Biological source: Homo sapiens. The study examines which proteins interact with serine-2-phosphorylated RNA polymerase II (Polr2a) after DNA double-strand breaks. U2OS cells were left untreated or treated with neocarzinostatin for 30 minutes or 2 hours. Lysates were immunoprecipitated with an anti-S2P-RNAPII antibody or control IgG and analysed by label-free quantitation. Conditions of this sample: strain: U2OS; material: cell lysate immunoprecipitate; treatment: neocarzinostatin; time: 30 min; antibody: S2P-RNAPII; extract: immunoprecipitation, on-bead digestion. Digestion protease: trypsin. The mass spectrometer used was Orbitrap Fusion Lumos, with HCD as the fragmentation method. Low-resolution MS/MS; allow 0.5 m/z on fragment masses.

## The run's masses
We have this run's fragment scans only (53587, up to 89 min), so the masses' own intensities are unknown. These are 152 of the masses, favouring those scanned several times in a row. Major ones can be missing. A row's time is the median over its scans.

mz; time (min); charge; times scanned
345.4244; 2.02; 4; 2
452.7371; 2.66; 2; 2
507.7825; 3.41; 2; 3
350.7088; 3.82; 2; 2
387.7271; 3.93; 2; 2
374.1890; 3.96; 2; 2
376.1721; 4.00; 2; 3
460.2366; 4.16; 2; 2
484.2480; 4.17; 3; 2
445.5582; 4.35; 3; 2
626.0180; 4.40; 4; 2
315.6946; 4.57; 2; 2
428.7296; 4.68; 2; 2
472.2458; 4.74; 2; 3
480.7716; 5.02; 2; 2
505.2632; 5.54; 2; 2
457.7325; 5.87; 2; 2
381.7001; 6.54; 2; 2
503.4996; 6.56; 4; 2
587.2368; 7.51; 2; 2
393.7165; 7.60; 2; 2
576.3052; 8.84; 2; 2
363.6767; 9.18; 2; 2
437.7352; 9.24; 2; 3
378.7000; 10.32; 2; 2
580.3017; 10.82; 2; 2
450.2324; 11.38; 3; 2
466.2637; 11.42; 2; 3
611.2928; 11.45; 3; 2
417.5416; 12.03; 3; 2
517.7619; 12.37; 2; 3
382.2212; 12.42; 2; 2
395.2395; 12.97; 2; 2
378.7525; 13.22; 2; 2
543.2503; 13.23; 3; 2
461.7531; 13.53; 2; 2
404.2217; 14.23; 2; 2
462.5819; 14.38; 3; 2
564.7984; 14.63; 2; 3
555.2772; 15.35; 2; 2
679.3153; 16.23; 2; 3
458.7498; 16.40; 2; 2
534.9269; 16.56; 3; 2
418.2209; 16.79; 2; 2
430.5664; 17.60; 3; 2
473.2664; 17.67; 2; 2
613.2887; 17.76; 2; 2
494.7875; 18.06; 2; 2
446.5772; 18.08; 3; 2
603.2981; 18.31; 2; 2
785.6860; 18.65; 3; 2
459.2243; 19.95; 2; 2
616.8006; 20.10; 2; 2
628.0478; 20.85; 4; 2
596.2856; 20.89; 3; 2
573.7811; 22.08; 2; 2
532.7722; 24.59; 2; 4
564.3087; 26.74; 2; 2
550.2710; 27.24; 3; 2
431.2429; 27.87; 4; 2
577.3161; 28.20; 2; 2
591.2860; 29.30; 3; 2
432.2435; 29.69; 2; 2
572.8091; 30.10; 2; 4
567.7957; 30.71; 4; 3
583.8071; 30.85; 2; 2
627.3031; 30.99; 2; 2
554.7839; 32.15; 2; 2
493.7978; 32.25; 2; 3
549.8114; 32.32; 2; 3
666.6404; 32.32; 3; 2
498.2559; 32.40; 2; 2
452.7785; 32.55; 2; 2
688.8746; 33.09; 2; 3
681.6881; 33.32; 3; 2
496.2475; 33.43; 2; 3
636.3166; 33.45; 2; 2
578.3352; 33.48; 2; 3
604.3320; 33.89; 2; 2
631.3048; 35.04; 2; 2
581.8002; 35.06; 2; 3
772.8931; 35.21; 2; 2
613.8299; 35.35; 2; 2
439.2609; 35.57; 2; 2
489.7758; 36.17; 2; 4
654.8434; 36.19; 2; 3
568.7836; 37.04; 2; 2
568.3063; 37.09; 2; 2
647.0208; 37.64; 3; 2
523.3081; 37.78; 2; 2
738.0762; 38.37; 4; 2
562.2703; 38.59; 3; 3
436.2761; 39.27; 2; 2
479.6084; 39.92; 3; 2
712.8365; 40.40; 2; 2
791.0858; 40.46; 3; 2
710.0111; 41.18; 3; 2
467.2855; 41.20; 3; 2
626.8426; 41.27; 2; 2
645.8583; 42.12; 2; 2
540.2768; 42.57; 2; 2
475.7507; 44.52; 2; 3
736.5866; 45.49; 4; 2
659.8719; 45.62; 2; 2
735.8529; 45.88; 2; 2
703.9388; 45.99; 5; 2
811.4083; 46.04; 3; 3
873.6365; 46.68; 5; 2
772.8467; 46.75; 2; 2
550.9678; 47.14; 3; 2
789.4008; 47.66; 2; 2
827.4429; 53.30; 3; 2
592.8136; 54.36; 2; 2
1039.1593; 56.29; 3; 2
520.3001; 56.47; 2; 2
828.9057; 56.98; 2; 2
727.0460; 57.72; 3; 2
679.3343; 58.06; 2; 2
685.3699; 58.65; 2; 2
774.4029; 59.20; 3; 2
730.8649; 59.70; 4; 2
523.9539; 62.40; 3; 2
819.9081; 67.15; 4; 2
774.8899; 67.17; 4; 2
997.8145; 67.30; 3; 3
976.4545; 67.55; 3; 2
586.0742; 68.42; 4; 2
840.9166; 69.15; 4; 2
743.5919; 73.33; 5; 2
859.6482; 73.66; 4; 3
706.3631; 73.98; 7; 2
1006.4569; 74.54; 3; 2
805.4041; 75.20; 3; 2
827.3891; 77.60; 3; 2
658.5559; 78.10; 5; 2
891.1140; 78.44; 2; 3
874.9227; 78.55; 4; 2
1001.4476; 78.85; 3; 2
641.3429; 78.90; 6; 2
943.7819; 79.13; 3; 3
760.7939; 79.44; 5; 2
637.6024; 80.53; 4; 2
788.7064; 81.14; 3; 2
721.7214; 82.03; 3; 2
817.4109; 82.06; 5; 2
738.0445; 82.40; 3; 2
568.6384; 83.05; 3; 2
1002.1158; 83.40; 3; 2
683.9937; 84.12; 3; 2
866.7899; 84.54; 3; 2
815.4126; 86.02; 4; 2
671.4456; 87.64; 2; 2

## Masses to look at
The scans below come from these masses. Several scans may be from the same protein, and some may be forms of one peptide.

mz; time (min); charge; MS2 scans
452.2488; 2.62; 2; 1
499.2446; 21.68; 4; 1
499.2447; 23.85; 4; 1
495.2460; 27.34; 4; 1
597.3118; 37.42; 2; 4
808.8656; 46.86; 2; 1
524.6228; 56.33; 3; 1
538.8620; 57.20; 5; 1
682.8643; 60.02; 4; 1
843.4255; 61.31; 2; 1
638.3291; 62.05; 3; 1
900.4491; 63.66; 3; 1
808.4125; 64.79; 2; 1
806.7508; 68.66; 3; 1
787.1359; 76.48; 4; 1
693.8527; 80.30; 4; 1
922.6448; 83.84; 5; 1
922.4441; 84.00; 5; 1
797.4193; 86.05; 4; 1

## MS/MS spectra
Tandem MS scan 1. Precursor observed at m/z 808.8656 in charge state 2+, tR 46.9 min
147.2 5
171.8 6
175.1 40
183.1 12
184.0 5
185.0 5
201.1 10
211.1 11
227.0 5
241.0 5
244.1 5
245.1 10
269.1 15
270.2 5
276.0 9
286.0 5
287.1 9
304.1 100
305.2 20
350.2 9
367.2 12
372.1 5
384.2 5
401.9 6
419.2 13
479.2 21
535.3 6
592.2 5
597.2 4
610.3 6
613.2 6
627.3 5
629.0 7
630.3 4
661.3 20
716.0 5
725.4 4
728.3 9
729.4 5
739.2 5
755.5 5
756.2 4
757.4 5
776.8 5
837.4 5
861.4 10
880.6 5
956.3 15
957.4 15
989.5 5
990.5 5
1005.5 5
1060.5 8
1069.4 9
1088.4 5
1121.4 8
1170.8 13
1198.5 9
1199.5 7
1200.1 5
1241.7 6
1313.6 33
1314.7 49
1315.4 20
Peak annotations:
m/z 175.1: y1
m/z 183.1: a2
m/z 211.1: b2
m/z 287.1: y2-NH3
m/z 304.1: y2
m/z 350.2: b3-NH3
m/z 367.2: b3
m/z 419.2: y3
m/z 479.2: b4-NH3
m/z 610.3: b5-NH3
m/z 627.3: b5
m/z 661.3: y5
m/z 728.3: a6
m/z 739.2: b6-NH3
m/z 756.2: b6
m/z 861.4: y7
m/z 956.3: b8
m/z 990.5: y8
m/z 1069.4: b9
m/z 1121.4: y9
m/z 1198.5: b10
m/z 1199.5: b10 iso1
m/z 1313.6: b11
Peptide call: [Gln->pyro-Glu]-QVREMEAELEDER, 0.99
From: Myosin-9 (MYH9, P35579)

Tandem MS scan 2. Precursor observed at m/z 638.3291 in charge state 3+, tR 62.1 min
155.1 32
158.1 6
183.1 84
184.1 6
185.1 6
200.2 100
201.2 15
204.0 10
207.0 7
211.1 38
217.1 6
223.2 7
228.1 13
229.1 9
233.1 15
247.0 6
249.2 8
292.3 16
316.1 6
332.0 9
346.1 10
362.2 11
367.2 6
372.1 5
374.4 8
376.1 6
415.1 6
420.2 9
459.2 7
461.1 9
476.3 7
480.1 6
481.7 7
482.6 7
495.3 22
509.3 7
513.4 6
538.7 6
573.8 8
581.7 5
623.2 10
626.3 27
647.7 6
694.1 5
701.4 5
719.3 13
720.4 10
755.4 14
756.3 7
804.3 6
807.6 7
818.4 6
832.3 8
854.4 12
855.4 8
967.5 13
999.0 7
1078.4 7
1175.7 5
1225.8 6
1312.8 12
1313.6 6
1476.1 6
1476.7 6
Peak annotations:
m/z 200.2: a2
m/z 204.0: y2
m/z 211.1: b2-NH3
m/z 228.1: b2
m/z 332.0: y3
m/z 420.2: b4-H2O
m/z 495.3: y4
m/z 626.3: y5
m/z 755.4: y6
m/z 756.3: y6 iso1
m/z 854.4: y7
m/z 967.5: y8
m/z 1312.8: y11
m/z 1313.6: y11 iso1
Peptide call: NLPIYSEEIVEMYKGK, 0.99
From: Myosin-9 (MYH9, P35579)

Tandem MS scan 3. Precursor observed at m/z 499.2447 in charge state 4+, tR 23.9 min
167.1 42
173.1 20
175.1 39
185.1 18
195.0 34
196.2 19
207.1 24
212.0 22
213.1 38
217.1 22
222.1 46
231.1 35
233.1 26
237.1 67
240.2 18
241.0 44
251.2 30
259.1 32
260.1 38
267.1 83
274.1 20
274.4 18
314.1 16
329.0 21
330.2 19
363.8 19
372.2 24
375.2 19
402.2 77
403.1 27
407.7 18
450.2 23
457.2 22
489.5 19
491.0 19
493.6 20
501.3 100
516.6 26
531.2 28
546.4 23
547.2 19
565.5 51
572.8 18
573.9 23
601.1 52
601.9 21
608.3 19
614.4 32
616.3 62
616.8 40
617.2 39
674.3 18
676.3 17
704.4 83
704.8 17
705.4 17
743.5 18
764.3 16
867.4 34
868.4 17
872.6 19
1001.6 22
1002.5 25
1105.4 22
Peak annotations:
m/z 175.1: y1
m/z 251.2: y4^2
m/z 274.1: y2
m/z 372.2: y6^2
m/z 402.2: y3
m/z 403.1: y3 iso1
m/z 501.3: y4
m/z 565.5: y9^2
m/z 601.1: y10^2
m/z 614.4: y5
m/z 674.3: y11^2
m/z 743.5: y6
m/z 872.6: y7
m/z 1001.6: y8
Peptide call: QEEEMM[Oxidation]AKEEELVKVR, 0.90 / QEEEM[Oxidation]MAKEEELVKVR, 0.10
From: Myosin-9 (MYH9, P35579)

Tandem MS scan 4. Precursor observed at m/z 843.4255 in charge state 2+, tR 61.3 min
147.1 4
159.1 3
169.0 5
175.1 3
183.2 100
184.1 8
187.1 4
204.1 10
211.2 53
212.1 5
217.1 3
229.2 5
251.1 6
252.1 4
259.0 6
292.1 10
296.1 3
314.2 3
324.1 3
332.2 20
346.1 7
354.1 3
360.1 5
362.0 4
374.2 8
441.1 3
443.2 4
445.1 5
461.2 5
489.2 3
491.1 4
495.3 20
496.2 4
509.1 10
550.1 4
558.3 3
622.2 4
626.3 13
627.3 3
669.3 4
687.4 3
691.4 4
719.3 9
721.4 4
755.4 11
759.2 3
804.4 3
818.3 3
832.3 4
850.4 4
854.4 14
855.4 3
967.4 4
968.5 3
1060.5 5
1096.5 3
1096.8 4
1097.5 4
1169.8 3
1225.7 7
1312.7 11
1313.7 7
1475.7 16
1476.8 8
Against scan 2, this peptide measures about 227.13 Da lighter. The peaks in common include scan 2's y2, y3, y4, y5, y6, y7 and y11.
Peak annotations:
m/z 147.1: y1
m/z 183.2: a2
m/z 187.1: y2-NH3
m/z 204.1: y2
m/z 211.2: b2
m/z 314.2: y3-H2O
m/z 332.2: y3
m/z 346.1: a3
m/z 374.2: b3
m/z 443.2: b4-H2O
m/z 461.2: b4
m/z 495.3: y4
m/z 496.2: y4 iso1
m/z 626.3: y5
m/z 627.3: y5 iso1
m/z 691.4: a6
m/z 719.3: b6
m/z 755.4: y6
m/z 804.4: a7
m/z 832.3: b7
m/z 854.4: y7
m/z 855.4: y7 iso1
m/z 1060.5: b9
m/z 1096.5: y9
m/z 1225.7: y10
m/z 1312.7: y11
m/z 1313.7: y11 iso1
m/z 1475.7: y12
m/z 1476.8: y12 iso1
Peptide call: PIYSEEIVEMYKGK, 0.99
From: Myosin-9 (MYH9, P35579)

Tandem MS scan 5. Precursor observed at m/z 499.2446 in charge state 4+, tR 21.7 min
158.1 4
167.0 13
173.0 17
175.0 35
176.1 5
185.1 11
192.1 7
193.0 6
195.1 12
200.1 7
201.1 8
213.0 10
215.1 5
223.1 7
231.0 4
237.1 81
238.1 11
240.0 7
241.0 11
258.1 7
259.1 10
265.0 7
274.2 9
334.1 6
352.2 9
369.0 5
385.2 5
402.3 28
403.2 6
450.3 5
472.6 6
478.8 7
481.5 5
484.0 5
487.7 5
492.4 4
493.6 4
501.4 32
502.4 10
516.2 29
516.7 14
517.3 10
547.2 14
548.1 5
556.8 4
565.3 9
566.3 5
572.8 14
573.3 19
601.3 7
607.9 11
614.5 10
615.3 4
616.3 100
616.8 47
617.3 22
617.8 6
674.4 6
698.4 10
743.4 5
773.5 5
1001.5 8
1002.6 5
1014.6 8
The same precursor as scan 3, but 2 min earlier. The peaks in common include that scan's y2, y3, y4, y5, y6, y8, y9^2 and y11^2.
Peak annotations:
m/z 158.1: y1-NH3
m/z 175.0: y1
m/z 240.0: b2-H2O
m/z 241.0: b2-NH3
m/z 258.1: b2
m/z 274.2: y2
m/z 402.3: y3
m/z 403.2: y3 iso1
m/z 501.4: y4
m/z 502.4: y4 iso1
m/z 516.2: b4
m/z 565.3: y9^2
m/z 614.5: y5
m/z 674.4: y11^2
m/z 743.4: y6
m/z 1001.5: y8
m/z 1002.6: y8 iso1
Peptide call: QEEEMM[Oxidation]AKEEELVKVR, 0.85 / QEEEM[Oxidation]MAKEEELVKVR, 0.10
From: Myosin-9 (MYH9, P35579)

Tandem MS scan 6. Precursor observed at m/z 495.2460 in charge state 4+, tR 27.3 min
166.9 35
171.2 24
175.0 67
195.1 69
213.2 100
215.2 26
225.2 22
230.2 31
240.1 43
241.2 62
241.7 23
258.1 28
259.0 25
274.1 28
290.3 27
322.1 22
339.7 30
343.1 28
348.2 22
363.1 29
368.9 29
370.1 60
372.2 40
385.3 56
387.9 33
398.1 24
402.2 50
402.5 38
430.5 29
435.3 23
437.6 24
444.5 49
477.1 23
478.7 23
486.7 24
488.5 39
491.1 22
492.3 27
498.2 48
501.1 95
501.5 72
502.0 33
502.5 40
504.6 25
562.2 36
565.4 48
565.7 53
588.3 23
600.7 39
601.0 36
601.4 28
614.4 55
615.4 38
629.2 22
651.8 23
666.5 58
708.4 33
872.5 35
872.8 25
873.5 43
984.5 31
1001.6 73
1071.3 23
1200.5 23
Against scan 5, this peptide measures about 15.99 Da lighter. The peaks in common include scan 5's b2, y1, y2, y3, y5, y8 and y9^2. Moved by the same mass, divided by the ion's charge: that scan's y11^2 to 666.5.
Peak annotations:
m/z 175.0: y1
m/z 230.2: a2
m/z 240.1: b2-H2O
m/z 258.1: b2
m/z 274.1: y2
m/z 402.2: y3
m/z 488.5: y12^3
m/z 492.3: y8-H2O^2
m/z 498.2: b4-H2O
m/z 501.1: y8^2 or y4
m/z 565.7: y9^2
m/z 600.7: y10^2
m/z 614.4: y5
m/z 629.2: b5-H2O
m/z 666.5: y11^2
m/z 872.5: y7
m/z 1001.6: y8
m/z 1200.5: y10
Peptide call: QEEEMMAKEEELVKVR, 0.99
From: Myosin-9 (MYH9, P35579)

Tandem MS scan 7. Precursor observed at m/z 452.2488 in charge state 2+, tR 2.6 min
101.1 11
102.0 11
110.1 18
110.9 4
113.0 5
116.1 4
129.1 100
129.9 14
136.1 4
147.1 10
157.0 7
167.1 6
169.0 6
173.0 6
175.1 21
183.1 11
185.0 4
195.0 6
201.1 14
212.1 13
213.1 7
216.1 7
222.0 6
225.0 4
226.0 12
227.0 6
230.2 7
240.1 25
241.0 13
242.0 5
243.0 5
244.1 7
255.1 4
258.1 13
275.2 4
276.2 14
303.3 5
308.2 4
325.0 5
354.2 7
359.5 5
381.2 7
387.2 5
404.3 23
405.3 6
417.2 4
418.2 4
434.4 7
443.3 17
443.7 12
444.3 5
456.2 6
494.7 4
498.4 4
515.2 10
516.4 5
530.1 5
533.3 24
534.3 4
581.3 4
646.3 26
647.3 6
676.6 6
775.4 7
Peak annotations:
m/z 101.1: a1
m/z 175.1: y1
m/z 230.2: a2
m/z 240.1: b2-H2O
m/z 258.1: b2
m/z 276.2: y2
m/z 354.2: b3-NH3
m/z 404.3: y3
m/z 405.3: y3 iso1
m/z 443.3: parent-H2O^2
m/z 533.3: y4
m/z 534.3: y4 iso1
m/z 646.3: y5
m/z 647.3: y5 iso1
m/z 775.4: y6
Peptide call: QELEKTR, 0.99
From: Myosin-9 (MYH9, P35579) (or a close relative)

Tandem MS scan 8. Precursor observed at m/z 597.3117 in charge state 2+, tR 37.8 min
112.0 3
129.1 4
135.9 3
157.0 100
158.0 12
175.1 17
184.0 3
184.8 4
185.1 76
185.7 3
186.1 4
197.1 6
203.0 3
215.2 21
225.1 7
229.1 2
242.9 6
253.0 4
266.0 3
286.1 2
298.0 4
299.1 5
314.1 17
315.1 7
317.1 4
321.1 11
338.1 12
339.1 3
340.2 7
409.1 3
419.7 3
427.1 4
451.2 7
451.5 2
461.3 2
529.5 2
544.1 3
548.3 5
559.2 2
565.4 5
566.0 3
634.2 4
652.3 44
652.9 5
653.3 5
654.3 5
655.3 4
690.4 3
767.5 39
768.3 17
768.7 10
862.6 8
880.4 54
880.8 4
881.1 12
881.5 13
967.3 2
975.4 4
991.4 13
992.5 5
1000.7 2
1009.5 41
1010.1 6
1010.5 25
Peak annotations:
m/z 157.0: a2 or y1-H2O
m/z 175.1: y1
m/z 185.1: b2
m/z 286.1: a3
m/z 314.1: b3
m/z 321.1: y2-NH3
m/z 338.1: y2
m/z 427.1: b4
m/z 451.2: y3
m/z 548.3: y4-NH3
m/z 652.3: y5
m/z 767.5: y6
m/z 768.3: y6 iso1
m/z 880.4: y7
m/z 991.4: y8-H2O
m/z 1009.5: y8
Peptide call: ALELDSNLYR, 0.99
From: Myosin-9 (MYH9, P35579)

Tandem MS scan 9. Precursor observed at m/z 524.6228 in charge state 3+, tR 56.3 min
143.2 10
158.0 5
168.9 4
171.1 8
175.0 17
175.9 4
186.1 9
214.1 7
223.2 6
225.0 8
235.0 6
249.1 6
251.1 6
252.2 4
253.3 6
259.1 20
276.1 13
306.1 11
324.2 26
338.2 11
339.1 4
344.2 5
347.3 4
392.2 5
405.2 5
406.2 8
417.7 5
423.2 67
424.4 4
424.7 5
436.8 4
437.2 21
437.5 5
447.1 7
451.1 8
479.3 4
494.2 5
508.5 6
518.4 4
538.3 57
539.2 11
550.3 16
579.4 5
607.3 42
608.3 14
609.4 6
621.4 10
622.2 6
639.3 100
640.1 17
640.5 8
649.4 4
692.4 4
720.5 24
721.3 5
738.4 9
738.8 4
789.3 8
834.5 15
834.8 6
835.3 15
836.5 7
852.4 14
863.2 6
Peak annotations:
m/z 175.0: y1
m/z 259.1: y2-NH3
m/z 276.1: y2
m/z 306.1: b3-H2O
m/z 324.2: b3
m/z 405.2: y3-H2O
m/z 406.2: y3-NH3
m/z 423.2: y3
m/z 424.4: y3 iso1
m/z 437.2: b4
m/z 538.3: y4
m/z 539.2: y4 iso1
m/z 550.3: b5
m/z 607.3: b6
m/z 608.3: b6 iso1
m/z 621.4: y5-H2O
m/z 639.3: y5
m/z 720.5: b7
m/z 738.4: y6
m/z 834.5: b8
m/z 835.3: y7-NH3
m/z 836.5: y7-NH3 iso1
m/z 852.4: y7
Peptide call: VSHLLGINVTDFTR, 0.99
From: Myosin-9 (MYH9, P35579)

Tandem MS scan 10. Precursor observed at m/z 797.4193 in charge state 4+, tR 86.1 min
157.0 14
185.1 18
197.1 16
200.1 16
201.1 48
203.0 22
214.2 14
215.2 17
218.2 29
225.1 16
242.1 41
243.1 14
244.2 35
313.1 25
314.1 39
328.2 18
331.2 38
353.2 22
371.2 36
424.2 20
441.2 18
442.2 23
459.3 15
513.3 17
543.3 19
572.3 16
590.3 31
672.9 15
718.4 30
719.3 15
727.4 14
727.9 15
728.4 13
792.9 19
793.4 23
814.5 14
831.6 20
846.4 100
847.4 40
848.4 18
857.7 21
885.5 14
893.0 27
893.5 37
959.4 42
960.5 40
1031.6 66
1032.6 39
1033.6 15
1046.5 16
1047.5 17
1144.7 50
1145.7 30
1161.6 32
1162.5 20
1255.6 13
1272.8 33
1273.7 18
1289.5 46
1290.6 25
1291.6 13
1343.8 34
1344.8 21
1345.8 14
Peak annotations:
m/z 200.1: y2-H2O
m/z 201.1: y2-NH3
m/z 214.2: a2
m/z 218.2: y2
m/z 225.1: b2-NH3
m/z 242.1: b2
m/z 313.1: y3-H2O
m/z 331.2: y3
m/z 353.2: b3-H2O
m/z 371.2: b3
m/z 441.2: y4-H2O
m/z 442.2: y4-NH3
m/z 459.3: y4
m/z 543.3: b5
m/z 572.3: y5-H2O or y15^3
m/z 590.3: y5
m/z 718.4: y6
m/z 719.3: y6 iso1
m/z 814.5: y7-NH3
m/z 831.6: y7
m/z 846.4: b8
m/z 847.4: b8 iso1
m/z 857.7: y15^2
m/z 893.0: y16^2
m/z 959.4: b9
m/z 1031.6: y9
m/z 1032.6: y9 iso1
m/z 1046.5: b10
m/z 1144.7: y10
m/z 1145.7: y10 iso1
m/z 1161.6: b11
m/z 1162.5: b11 iso1
m/z 1255.6: y11-NH3
m/z 1272.8: y11
m/z 1273.7: y11 iso1
m/z 1289.5: b12
m/z 1290.6: b12 iso1
m/z 1343.8: y12
m/z 1344.8: y12 iso1
Peptide call: KLEGDSTDLSDQIAELQAQIAELKMQLAK, 0.99
From: Myosin-9 (MYH9, P35579)

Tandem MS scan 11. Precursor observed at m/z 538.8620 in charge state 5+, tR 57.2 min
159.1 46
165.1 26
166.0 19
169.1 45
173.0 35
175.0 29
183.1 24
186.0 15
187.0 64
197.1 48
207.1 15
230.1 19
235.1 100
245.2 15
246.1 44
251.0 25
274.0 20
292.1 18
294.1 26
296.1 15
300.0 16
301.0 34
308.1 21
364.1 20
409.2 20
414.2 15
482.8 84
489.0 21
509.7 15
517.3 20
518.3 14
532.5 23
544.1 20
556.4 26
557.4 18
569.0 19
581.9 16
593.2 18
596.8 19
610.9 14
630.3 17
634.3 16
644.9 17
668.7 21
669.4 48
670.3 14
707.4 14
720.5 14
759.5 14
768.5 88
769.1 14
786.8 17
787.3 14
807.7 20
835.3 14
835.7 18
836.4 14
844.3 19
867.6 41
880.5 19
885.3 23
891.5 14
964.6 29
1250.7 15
Peak annotations:
m/z 159.1: immonium W
m/z 169.1: b2-H2O
m/z 187.0: b2
m/z 294.1: y2
m/z 593.2: y4
m/z 707.4: y11^2
m/z 835.7: y14^2
m/z 891.5: b15^2 or y7-NH3
Peptide call: ADFC[Carbamidomethyl]IIHYAGKVDYKADEWLM[Oxidation]K isolated at M+1, 0.30
From: Myosin-9 (MYH9, P35579) (or a close relative), if the peptide is right

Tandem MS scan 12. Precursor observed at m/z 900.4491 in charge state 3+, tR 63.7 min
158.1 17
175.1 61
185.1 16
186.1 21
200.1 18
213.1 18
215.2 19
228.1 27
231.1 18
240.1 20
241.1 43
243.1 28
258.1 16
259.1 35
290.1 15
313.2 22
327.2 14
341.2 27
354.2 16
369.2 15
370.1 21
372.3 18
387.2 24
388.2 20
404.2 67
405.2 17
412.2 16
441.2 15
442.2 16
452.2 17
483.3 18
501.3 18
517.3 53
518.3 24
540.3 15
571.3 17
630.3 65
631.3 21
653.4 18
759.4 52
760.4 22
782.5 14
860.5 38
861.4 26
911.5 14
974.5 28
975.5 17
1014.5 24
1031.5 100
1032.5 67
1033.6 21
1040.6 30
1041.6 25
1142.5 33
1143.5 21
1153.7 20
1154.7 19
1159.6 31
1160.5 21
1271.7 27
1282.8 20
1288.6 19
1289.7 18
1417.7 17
Peak annotations:
m/z 158.1: y1-NH3
m/z 175.1: y1
m/z 200.1: a2
m/z 228.1: b2
m/z 259.1: y4^2
m/z 290.1: y2
m/z 313.2: a3
m/z 327.2: b6^2
m/z 341.2: b3
m/z 387.2: y3-NH3
m/z 404.2: y3
m/z 405.2: y3 iso1
m/z 412.2: b4
m/z 517.3: y4
m/z 518.3: y4 iso1
m/z 540.3: b5
m/z 630.3: y5
m/z 631.3: y5 iso1
m/z 653.4: b6
m/z 759.4: y6
m/z 760.4: y6 iso1
m/z 782.5: b7
m/z 860.5: y7
m/z 861.4: y7 iso1
m/z 911.5: b8
m/z 974.5: y8
m/z 975.5: y8 iso1
m/z 1014.5: y9-NH3
m/z 1031.5: y9
m/z 1032.5: y9 iso1
m/z 1040.6: b9
m/z 1041.6: b9 iso1
m/z 1153.7: b10
m/z 1159.6: y10
m/z 1160.5: y10 iso1
m/z 1282.8: b11
m/z 1288.6: y11
m/z 1289.7: y11 iso1
m/z 1417.7: y12
Peptide call: ARIAQLEEELEEEQGNTELINDR, 0.90
From: Myosin-9 (MYH9, P35579)

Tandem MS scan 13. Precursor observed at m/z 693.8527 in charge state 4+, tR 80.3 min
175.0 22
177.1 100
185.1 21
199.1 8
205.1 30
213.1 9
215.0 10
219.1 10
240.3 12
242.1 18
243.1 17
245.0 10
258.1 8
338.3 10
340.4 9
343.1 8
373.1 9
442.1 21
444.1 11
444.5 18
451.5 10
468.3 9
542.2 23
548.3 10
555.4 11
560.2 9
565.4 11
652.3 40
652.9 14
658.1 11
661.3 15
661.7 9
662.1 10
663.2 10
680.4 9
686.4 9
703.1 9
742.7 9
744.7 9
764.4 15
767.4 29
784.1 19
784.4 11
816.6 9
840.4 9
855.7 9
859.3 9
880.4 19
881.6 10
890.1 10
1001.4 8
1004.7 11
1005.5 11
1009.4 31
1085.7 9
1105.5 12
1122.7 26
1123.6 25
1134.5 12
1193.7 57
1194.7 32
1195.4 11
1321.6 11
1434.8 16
Relative to scan 8, this peptide measures about 1578.77 Da heavier. Recurring here: scan 8's y1, y2, y3, y5, y6, y7 and y8.
Peak annotations:
m/z 175.0: y1
m/z 177.1: a2
m/z 205.1: b2
m/z 338.3: y2
m/z 451.5: y3
m/z 565.4: y4
m/z 652.3: y5
m/z 764.4: b7
m/z 767.4: y6
m/z 840.4: y14^2
m/z 880.4: y7
m/z 881.6: y7 iso1
m/z 1009.4: y8
m/z 1105.5: y9-NH3
m/z 1122.7: y9
m/z 1193.7: y10
m/z 1194.7: y10 iso1
m/z 1321.6: y11 or b12-NH3
m/z 1434.8: y12
Peptide call: GFMDGKQAC[Carbamidomethyl]VLMIKALELDSNLYR, 0.99
From: Myosin-9 (MYH9, P35579)

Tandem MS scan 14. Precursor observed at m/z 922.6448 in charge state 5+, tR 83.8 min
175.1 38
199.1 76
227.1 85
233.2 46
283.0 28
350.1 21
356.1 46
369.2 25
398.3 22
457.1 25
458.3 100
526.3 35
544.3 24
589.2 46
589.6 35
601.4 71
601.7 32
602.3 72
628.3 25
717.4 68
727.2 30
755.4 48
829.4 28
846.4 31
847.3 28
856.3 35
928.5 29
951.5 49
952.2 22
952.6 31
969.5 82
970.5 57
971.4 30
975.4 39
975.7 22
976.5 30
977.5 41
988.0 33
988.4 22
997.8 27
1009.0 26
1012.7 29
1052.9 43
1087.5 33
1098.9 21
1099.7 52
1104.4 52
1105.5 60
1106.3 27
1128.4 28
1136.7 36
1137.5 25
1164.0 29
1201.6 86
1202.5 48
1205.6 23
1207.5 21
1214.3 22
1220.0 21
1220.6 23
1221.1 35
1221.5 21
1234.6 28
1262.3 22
Peak annotations:
m/z 175.1: y1
m/z 233.2: a2
m/z 458.3: y4
m/z 589.2: y5
m/z 601.4: y10^2
m/z 628.3: a6
m/z 717.4: y6
m/z 755.4: b7
m/z 829.4: y7-NH3
m/z 846.4: y7
m/z 856.3: b8
m/z 952.2: y16^2
m/z 969.5: b9
m/z 970.5: b9 iso1
m/z 975.4: y8
m/z 1098.9: b29^3
m/z 1104.4: y9
m/z 1105.5: b11-H2O
m/z 1106.3: b11-H2O iso1
m/z 1137.5: b20^2
m/z 1201.6: y10
m/z 1202.5: y10 iso1
m/z 1234.6: b12-NH3
Peptide call: FLSNGHVTIPGQQDKDMFQETMEAMRIMGIPEEEQMGLLR isolated at M+2, 0.85
From: Myosin-9 (MYH9, P35579)

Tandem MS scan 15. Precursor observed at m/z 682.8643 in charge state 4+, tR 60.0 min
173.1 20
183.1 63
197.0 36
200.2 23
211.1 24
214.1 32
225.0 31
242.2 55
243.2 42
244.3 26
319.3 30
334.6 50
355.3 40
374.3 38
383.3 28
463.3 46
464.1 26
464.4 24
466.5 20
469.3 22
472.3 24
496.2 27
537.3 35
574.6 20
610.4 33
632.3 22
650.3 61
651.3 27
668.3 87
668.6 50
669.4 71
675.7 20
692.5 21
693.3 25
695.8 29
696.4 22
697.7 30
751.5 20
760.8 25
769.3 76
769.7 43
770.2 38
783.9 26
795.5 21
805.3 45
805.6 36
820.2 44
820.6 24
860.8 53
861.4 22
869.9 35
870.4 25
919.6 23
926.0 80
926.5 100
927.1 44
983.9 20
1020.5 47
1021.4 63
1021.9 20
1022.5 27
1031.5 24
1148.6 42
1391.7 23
Peak annotations:
m/z 214.1: a2
m/z 242.2: b2
m/z 355.3: b3
m/z 383.3: b7^2
m/z 463.3: y4
m/z 537.3: y15^3 or b5-NH3
m/z 610.4: y11^2
m/z 650.3: b6-H2O
m/z 651.3: b6-H2O iso1
m/z 668.3: b6
m/z 692.5: y6
m/z 695.8: y13^2
m/z 769.3: y14^2
m/z 805.3: y15^2
m/z 820.2: y7
m/z 869.9: y16^2
m/z 919.6: y8
m/z 926.5: y17^2
m/z 1020.5: y9
m/z 1031.5: y19^2
m/z 1148.6: y10
Peptide call: QLLQANPILEAFGNAKTVKNDNSSR, 0.99
From: Myosin-9 (MYH9, P35579) (or a close relative)

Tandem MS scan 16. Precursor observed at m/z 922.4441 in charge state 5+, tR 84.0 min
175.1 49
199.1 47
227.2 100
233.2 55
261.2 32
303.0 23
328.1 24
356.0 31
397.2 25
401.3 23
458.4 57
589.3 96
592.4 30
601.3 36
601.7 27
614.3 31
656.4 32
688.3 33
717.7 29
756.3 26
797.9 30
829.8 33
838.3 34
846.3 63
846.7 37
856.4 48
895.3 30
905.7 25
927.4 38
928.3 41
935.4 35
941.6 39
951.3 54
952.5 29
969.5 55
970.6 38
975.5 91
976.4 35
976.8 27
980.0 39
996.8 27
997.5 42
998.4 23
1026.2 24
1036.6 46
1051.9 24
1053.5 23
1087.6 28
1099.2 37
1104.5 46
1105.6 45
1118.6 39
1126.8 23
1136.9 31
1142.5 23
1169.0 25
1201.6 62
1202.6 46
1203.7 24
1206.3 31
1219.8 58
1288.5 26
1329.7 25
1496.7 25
Peak annotations:
m/z 175.1: y1
m/z 233.2: a2
m/z 261.2: b2
m/z 401.3: y3
m/z 458.4: y4
m/z 589.3: y5
m/z 601.3: y10^2
m/z 656.4: b6
m/z 846.3: y7
m/z 856.4: b8
m/z 935.4: b17^2
m/z 969.5: b9
m/z 970.6: b9 iso1
m/z 975.5: y8
m/z 976.4: y8 iso1
m/z 1051.9: y18^2
m/z 1104.5: y9
m/z 1136.9: b20^2
m/z 1201.6: y10
m/z 1202.6: y10 iso1
m/z 1496.7: b26^2
Peptide call: FLSNGHVTIPGQQDKDMFQETMEAMRIMGIPEEEQMGLLR isolated at M+1, 0.90
From: Myosin-9 (MYH9, P35579)

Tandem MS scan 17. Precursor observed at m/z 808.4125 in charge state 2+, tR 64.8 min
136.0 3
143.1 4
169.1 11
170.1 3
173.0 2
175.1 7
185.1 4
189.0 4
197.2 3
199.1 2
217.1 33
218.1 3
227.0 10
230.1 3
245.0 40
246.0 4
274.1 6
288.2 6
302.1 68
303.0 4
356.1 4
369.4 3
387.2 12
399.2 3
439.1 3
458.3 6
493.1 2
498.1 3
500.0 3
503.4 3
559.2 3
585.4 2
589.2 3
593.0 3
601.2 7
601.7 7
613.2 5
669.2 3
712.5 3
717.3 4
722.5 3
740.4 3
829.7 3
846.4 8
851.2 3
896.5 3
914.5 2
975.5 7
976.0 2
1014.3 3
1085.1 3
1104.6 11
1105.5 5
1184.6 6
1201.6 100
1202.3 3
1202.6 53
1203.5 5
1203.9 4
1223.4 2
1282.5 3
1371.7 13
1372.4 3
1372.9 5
Peak annotations:
m/z 175.1: y1
m/z 217.1: a2
m/z 227.0: b2-H2O
m/z 245.0: b2
m/z 274.1: a3
m/z 288.2: y2
m/z 302.1: b3
m/z 387.2: a4
m/z 458.3: y4
m/z 589.2: y5
m/z 717.3: y6
m/z 846.4: y7
m/z 975.5: y8
m/z 1104.6: y9
m/z 1105.5: y9 iso1
m/z 1184.6: y10-NH3
m/z 1201.6: y10
m/z 1371.7: y12
Peptide call: IMGIPEEEQMGLLR, 0.99
From: Myosin-9 (MYH9, P35579)

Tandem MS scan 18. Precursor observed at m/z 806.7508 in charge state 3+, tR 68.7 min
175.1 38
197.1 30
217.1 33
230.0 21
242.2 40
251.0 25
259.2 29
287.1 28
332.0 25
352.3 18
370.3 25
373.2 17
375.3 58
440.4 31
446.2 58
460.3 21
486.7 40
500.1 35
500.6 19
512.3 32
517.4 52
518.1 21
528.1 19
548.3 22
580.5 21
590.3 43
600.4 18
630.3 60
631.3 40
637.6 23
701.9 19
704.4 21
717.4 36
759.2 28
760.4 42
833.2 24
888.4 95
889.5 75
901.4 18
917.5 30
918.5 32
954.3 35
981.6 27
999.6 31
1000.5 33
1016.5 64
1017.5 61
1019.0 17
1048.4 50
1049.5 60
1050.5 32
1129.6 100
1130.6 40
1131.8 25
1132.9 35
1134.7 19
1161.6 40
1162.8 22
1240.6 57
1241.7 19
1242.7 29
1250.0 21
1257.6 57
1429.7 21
Peak annotations:
m/z 175.1: y1
m/z 242.2: b2
m/z 259.2: y5^2
m/z 287.1: y2-NH3
m/z 352.3: b3-H2O
m/z 370.3: b3
m/z 375.3: y3
m/z 446.2: y4
m/z 517.4: y5
m/z 630.3: y6
m/z 701.9: b12^2
m/z 717.4: b6
m/z 759.2: y7
m/z 888.4: y8
m/z 917.5: b8
m/z 981.6: y17^2
m/z 1016.5: y9
m/z 1048.4: b9
m/z 1129.6: y10
m/z 1130.6: y10 iso1
m/z 1161.6: b10
m/z 1257.6: y11
Peptide call: KLKSMEAEMIQLQEELAAAER, 0.99
From: Myosin-9 (MYH9, P35579)

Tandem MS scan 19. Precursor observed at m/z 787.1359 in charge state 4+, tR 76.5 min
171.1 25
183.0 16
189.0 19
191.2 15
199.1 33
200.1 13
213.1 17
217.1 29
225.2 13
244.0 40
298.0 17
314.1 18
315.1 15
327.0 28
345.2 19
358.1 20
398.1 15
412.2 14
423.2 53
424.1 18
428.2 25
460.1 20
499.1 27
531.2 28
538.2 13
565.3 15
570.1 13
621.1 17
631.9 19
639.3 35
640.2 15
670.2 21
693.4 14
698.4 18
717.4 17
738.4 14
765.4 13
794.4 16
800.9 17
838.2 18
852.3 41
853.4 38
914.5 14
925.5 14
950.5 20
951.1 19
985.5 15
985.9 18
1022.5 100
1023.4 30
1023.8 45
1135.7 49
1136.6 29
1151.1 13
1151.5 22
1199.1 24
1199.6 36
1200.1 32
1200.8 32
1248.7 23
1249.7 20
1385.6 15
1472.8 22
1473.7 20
Relative to scan 9, this peptide measures about 1573.67 Da heavier. The peaks in common include that scan's y3, y5, y6 and y7.
Peak annotations:
m/z 199.1: b2-H2O
m/z 217.1: b2
m/z 314.1: b3-H2O
m/z 423.2: y3
m/z 424.1: y3 iso1
m/z 460.1: b4
m/z 531.2: b5
m/z 538.2: y4 or b10^2
m/z 639.3: y5
m/z 640.2: y5 iso1
m/z 693.4: y12^2
m/z 738.4: y6
m/z 765.4: b22^3
m/z 852.3: y7
m/z 914.5: y16^2
m/z 950.5: y17^2
m/z 985.5: y18^2
m/z 1022.5: y9
m/z 1023.4: y9 iso1
m/z 1135.7: y10
m/z 1136.6: y10 iso1
m/z 1151.1: y21^2
m/z 1199.6: y22^2
m/z 1248.7: y11
m/z 1249.7: y11 iso1
m/z 1472.8: y13
m/z 1473.7: y13 iso1
Peptide call: N[Deamidated]TDQASMPDNTAAQKVSHLLGINVTDFTR, 0.85
From: Myosin-9 (MYH9, P35579)

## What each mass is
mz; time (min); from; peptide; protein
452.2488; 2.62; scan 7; QELEKTR; MYH9 (or a close relative)
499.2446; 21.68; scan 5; QEEEMM[Oxidation]AKEEELVKVR (site uncertain); MYH9
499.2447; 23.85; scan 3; QEEEMM[Oxidation]AKEEELVKVR (site uncertain); MYH9
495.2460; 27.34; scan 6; QEEEMMAKEEELVKVR; MYH9
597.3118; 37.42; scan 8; ALELDSNLYR; MYH9
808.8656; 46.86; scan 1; [Gln->pyro-Glu]-QVREMEAELEDER; MYH9
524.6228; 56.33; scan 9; VSHLLGINVTDFTR; MYH9
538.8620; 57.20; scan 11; ADFC[Carbamidomethyl]IIHYAGKVDYKADEWLM[Oxidation]K isolated at M+1 (only a guess); MYH9 (or a close relative), if the peptide is right
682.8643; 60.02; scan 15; QLLQANPILEAFGNAKTVKNDNSSR; MYH9 (or a close relative)
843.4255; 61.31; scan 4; PIYSEEIVEMYKGK; MYH9
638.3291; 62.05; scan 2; NLPIYSEEIVEMYKGK; MYH9
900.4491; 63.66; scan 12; ARIAQLEEELEEEQGNTELINDR; MYH9
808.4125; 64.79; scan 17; IMGIPEEEQMGLLR; MYH9
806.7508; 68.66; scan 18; KLKSMEAEMIQLQEELAAAER; MYH9
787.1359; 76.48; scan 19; N[Deamidated]TDQASMPDNTAAQKVSHLLGINVTDFTR; MYH9
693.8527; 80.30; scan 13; GFMDGKQAC[Carbamidomethyl]VLMIKALELDSNLYR; MYH9
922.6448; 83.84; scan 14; FLSNGHVTIPGQQDKDMFQETMEAMRIMGIPEEEQMGLLR isolated at M+2; MYH9
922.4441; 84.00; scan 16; FLSNGHVTIPGQQDKDMFQETMEAMRIMGIPEEEQMGLLR isolated at M+1; MYH9
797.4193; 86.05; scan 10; KLEGDSTDLSDQIAELQAQIAELKMQLAK; MYH9

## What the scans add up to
- Scans 1, 2, 3, 4, 5, 6, 7, 8, 9, 10, 12, 13, 14, 15, 16, 17, 18 and 19: 15 peptides of Myosin-9 (MYH9, P35579). These scans cover residues 126-141, 210-234, 302-341, 359-387, 732-755, 843-858, 1044-1050, 1052-1080, 1590-1602, 1674-1694 and 1729-1751 of its 1960 residues. 2 of the peptides could also come from a close relative. Scan 11 may belong here too.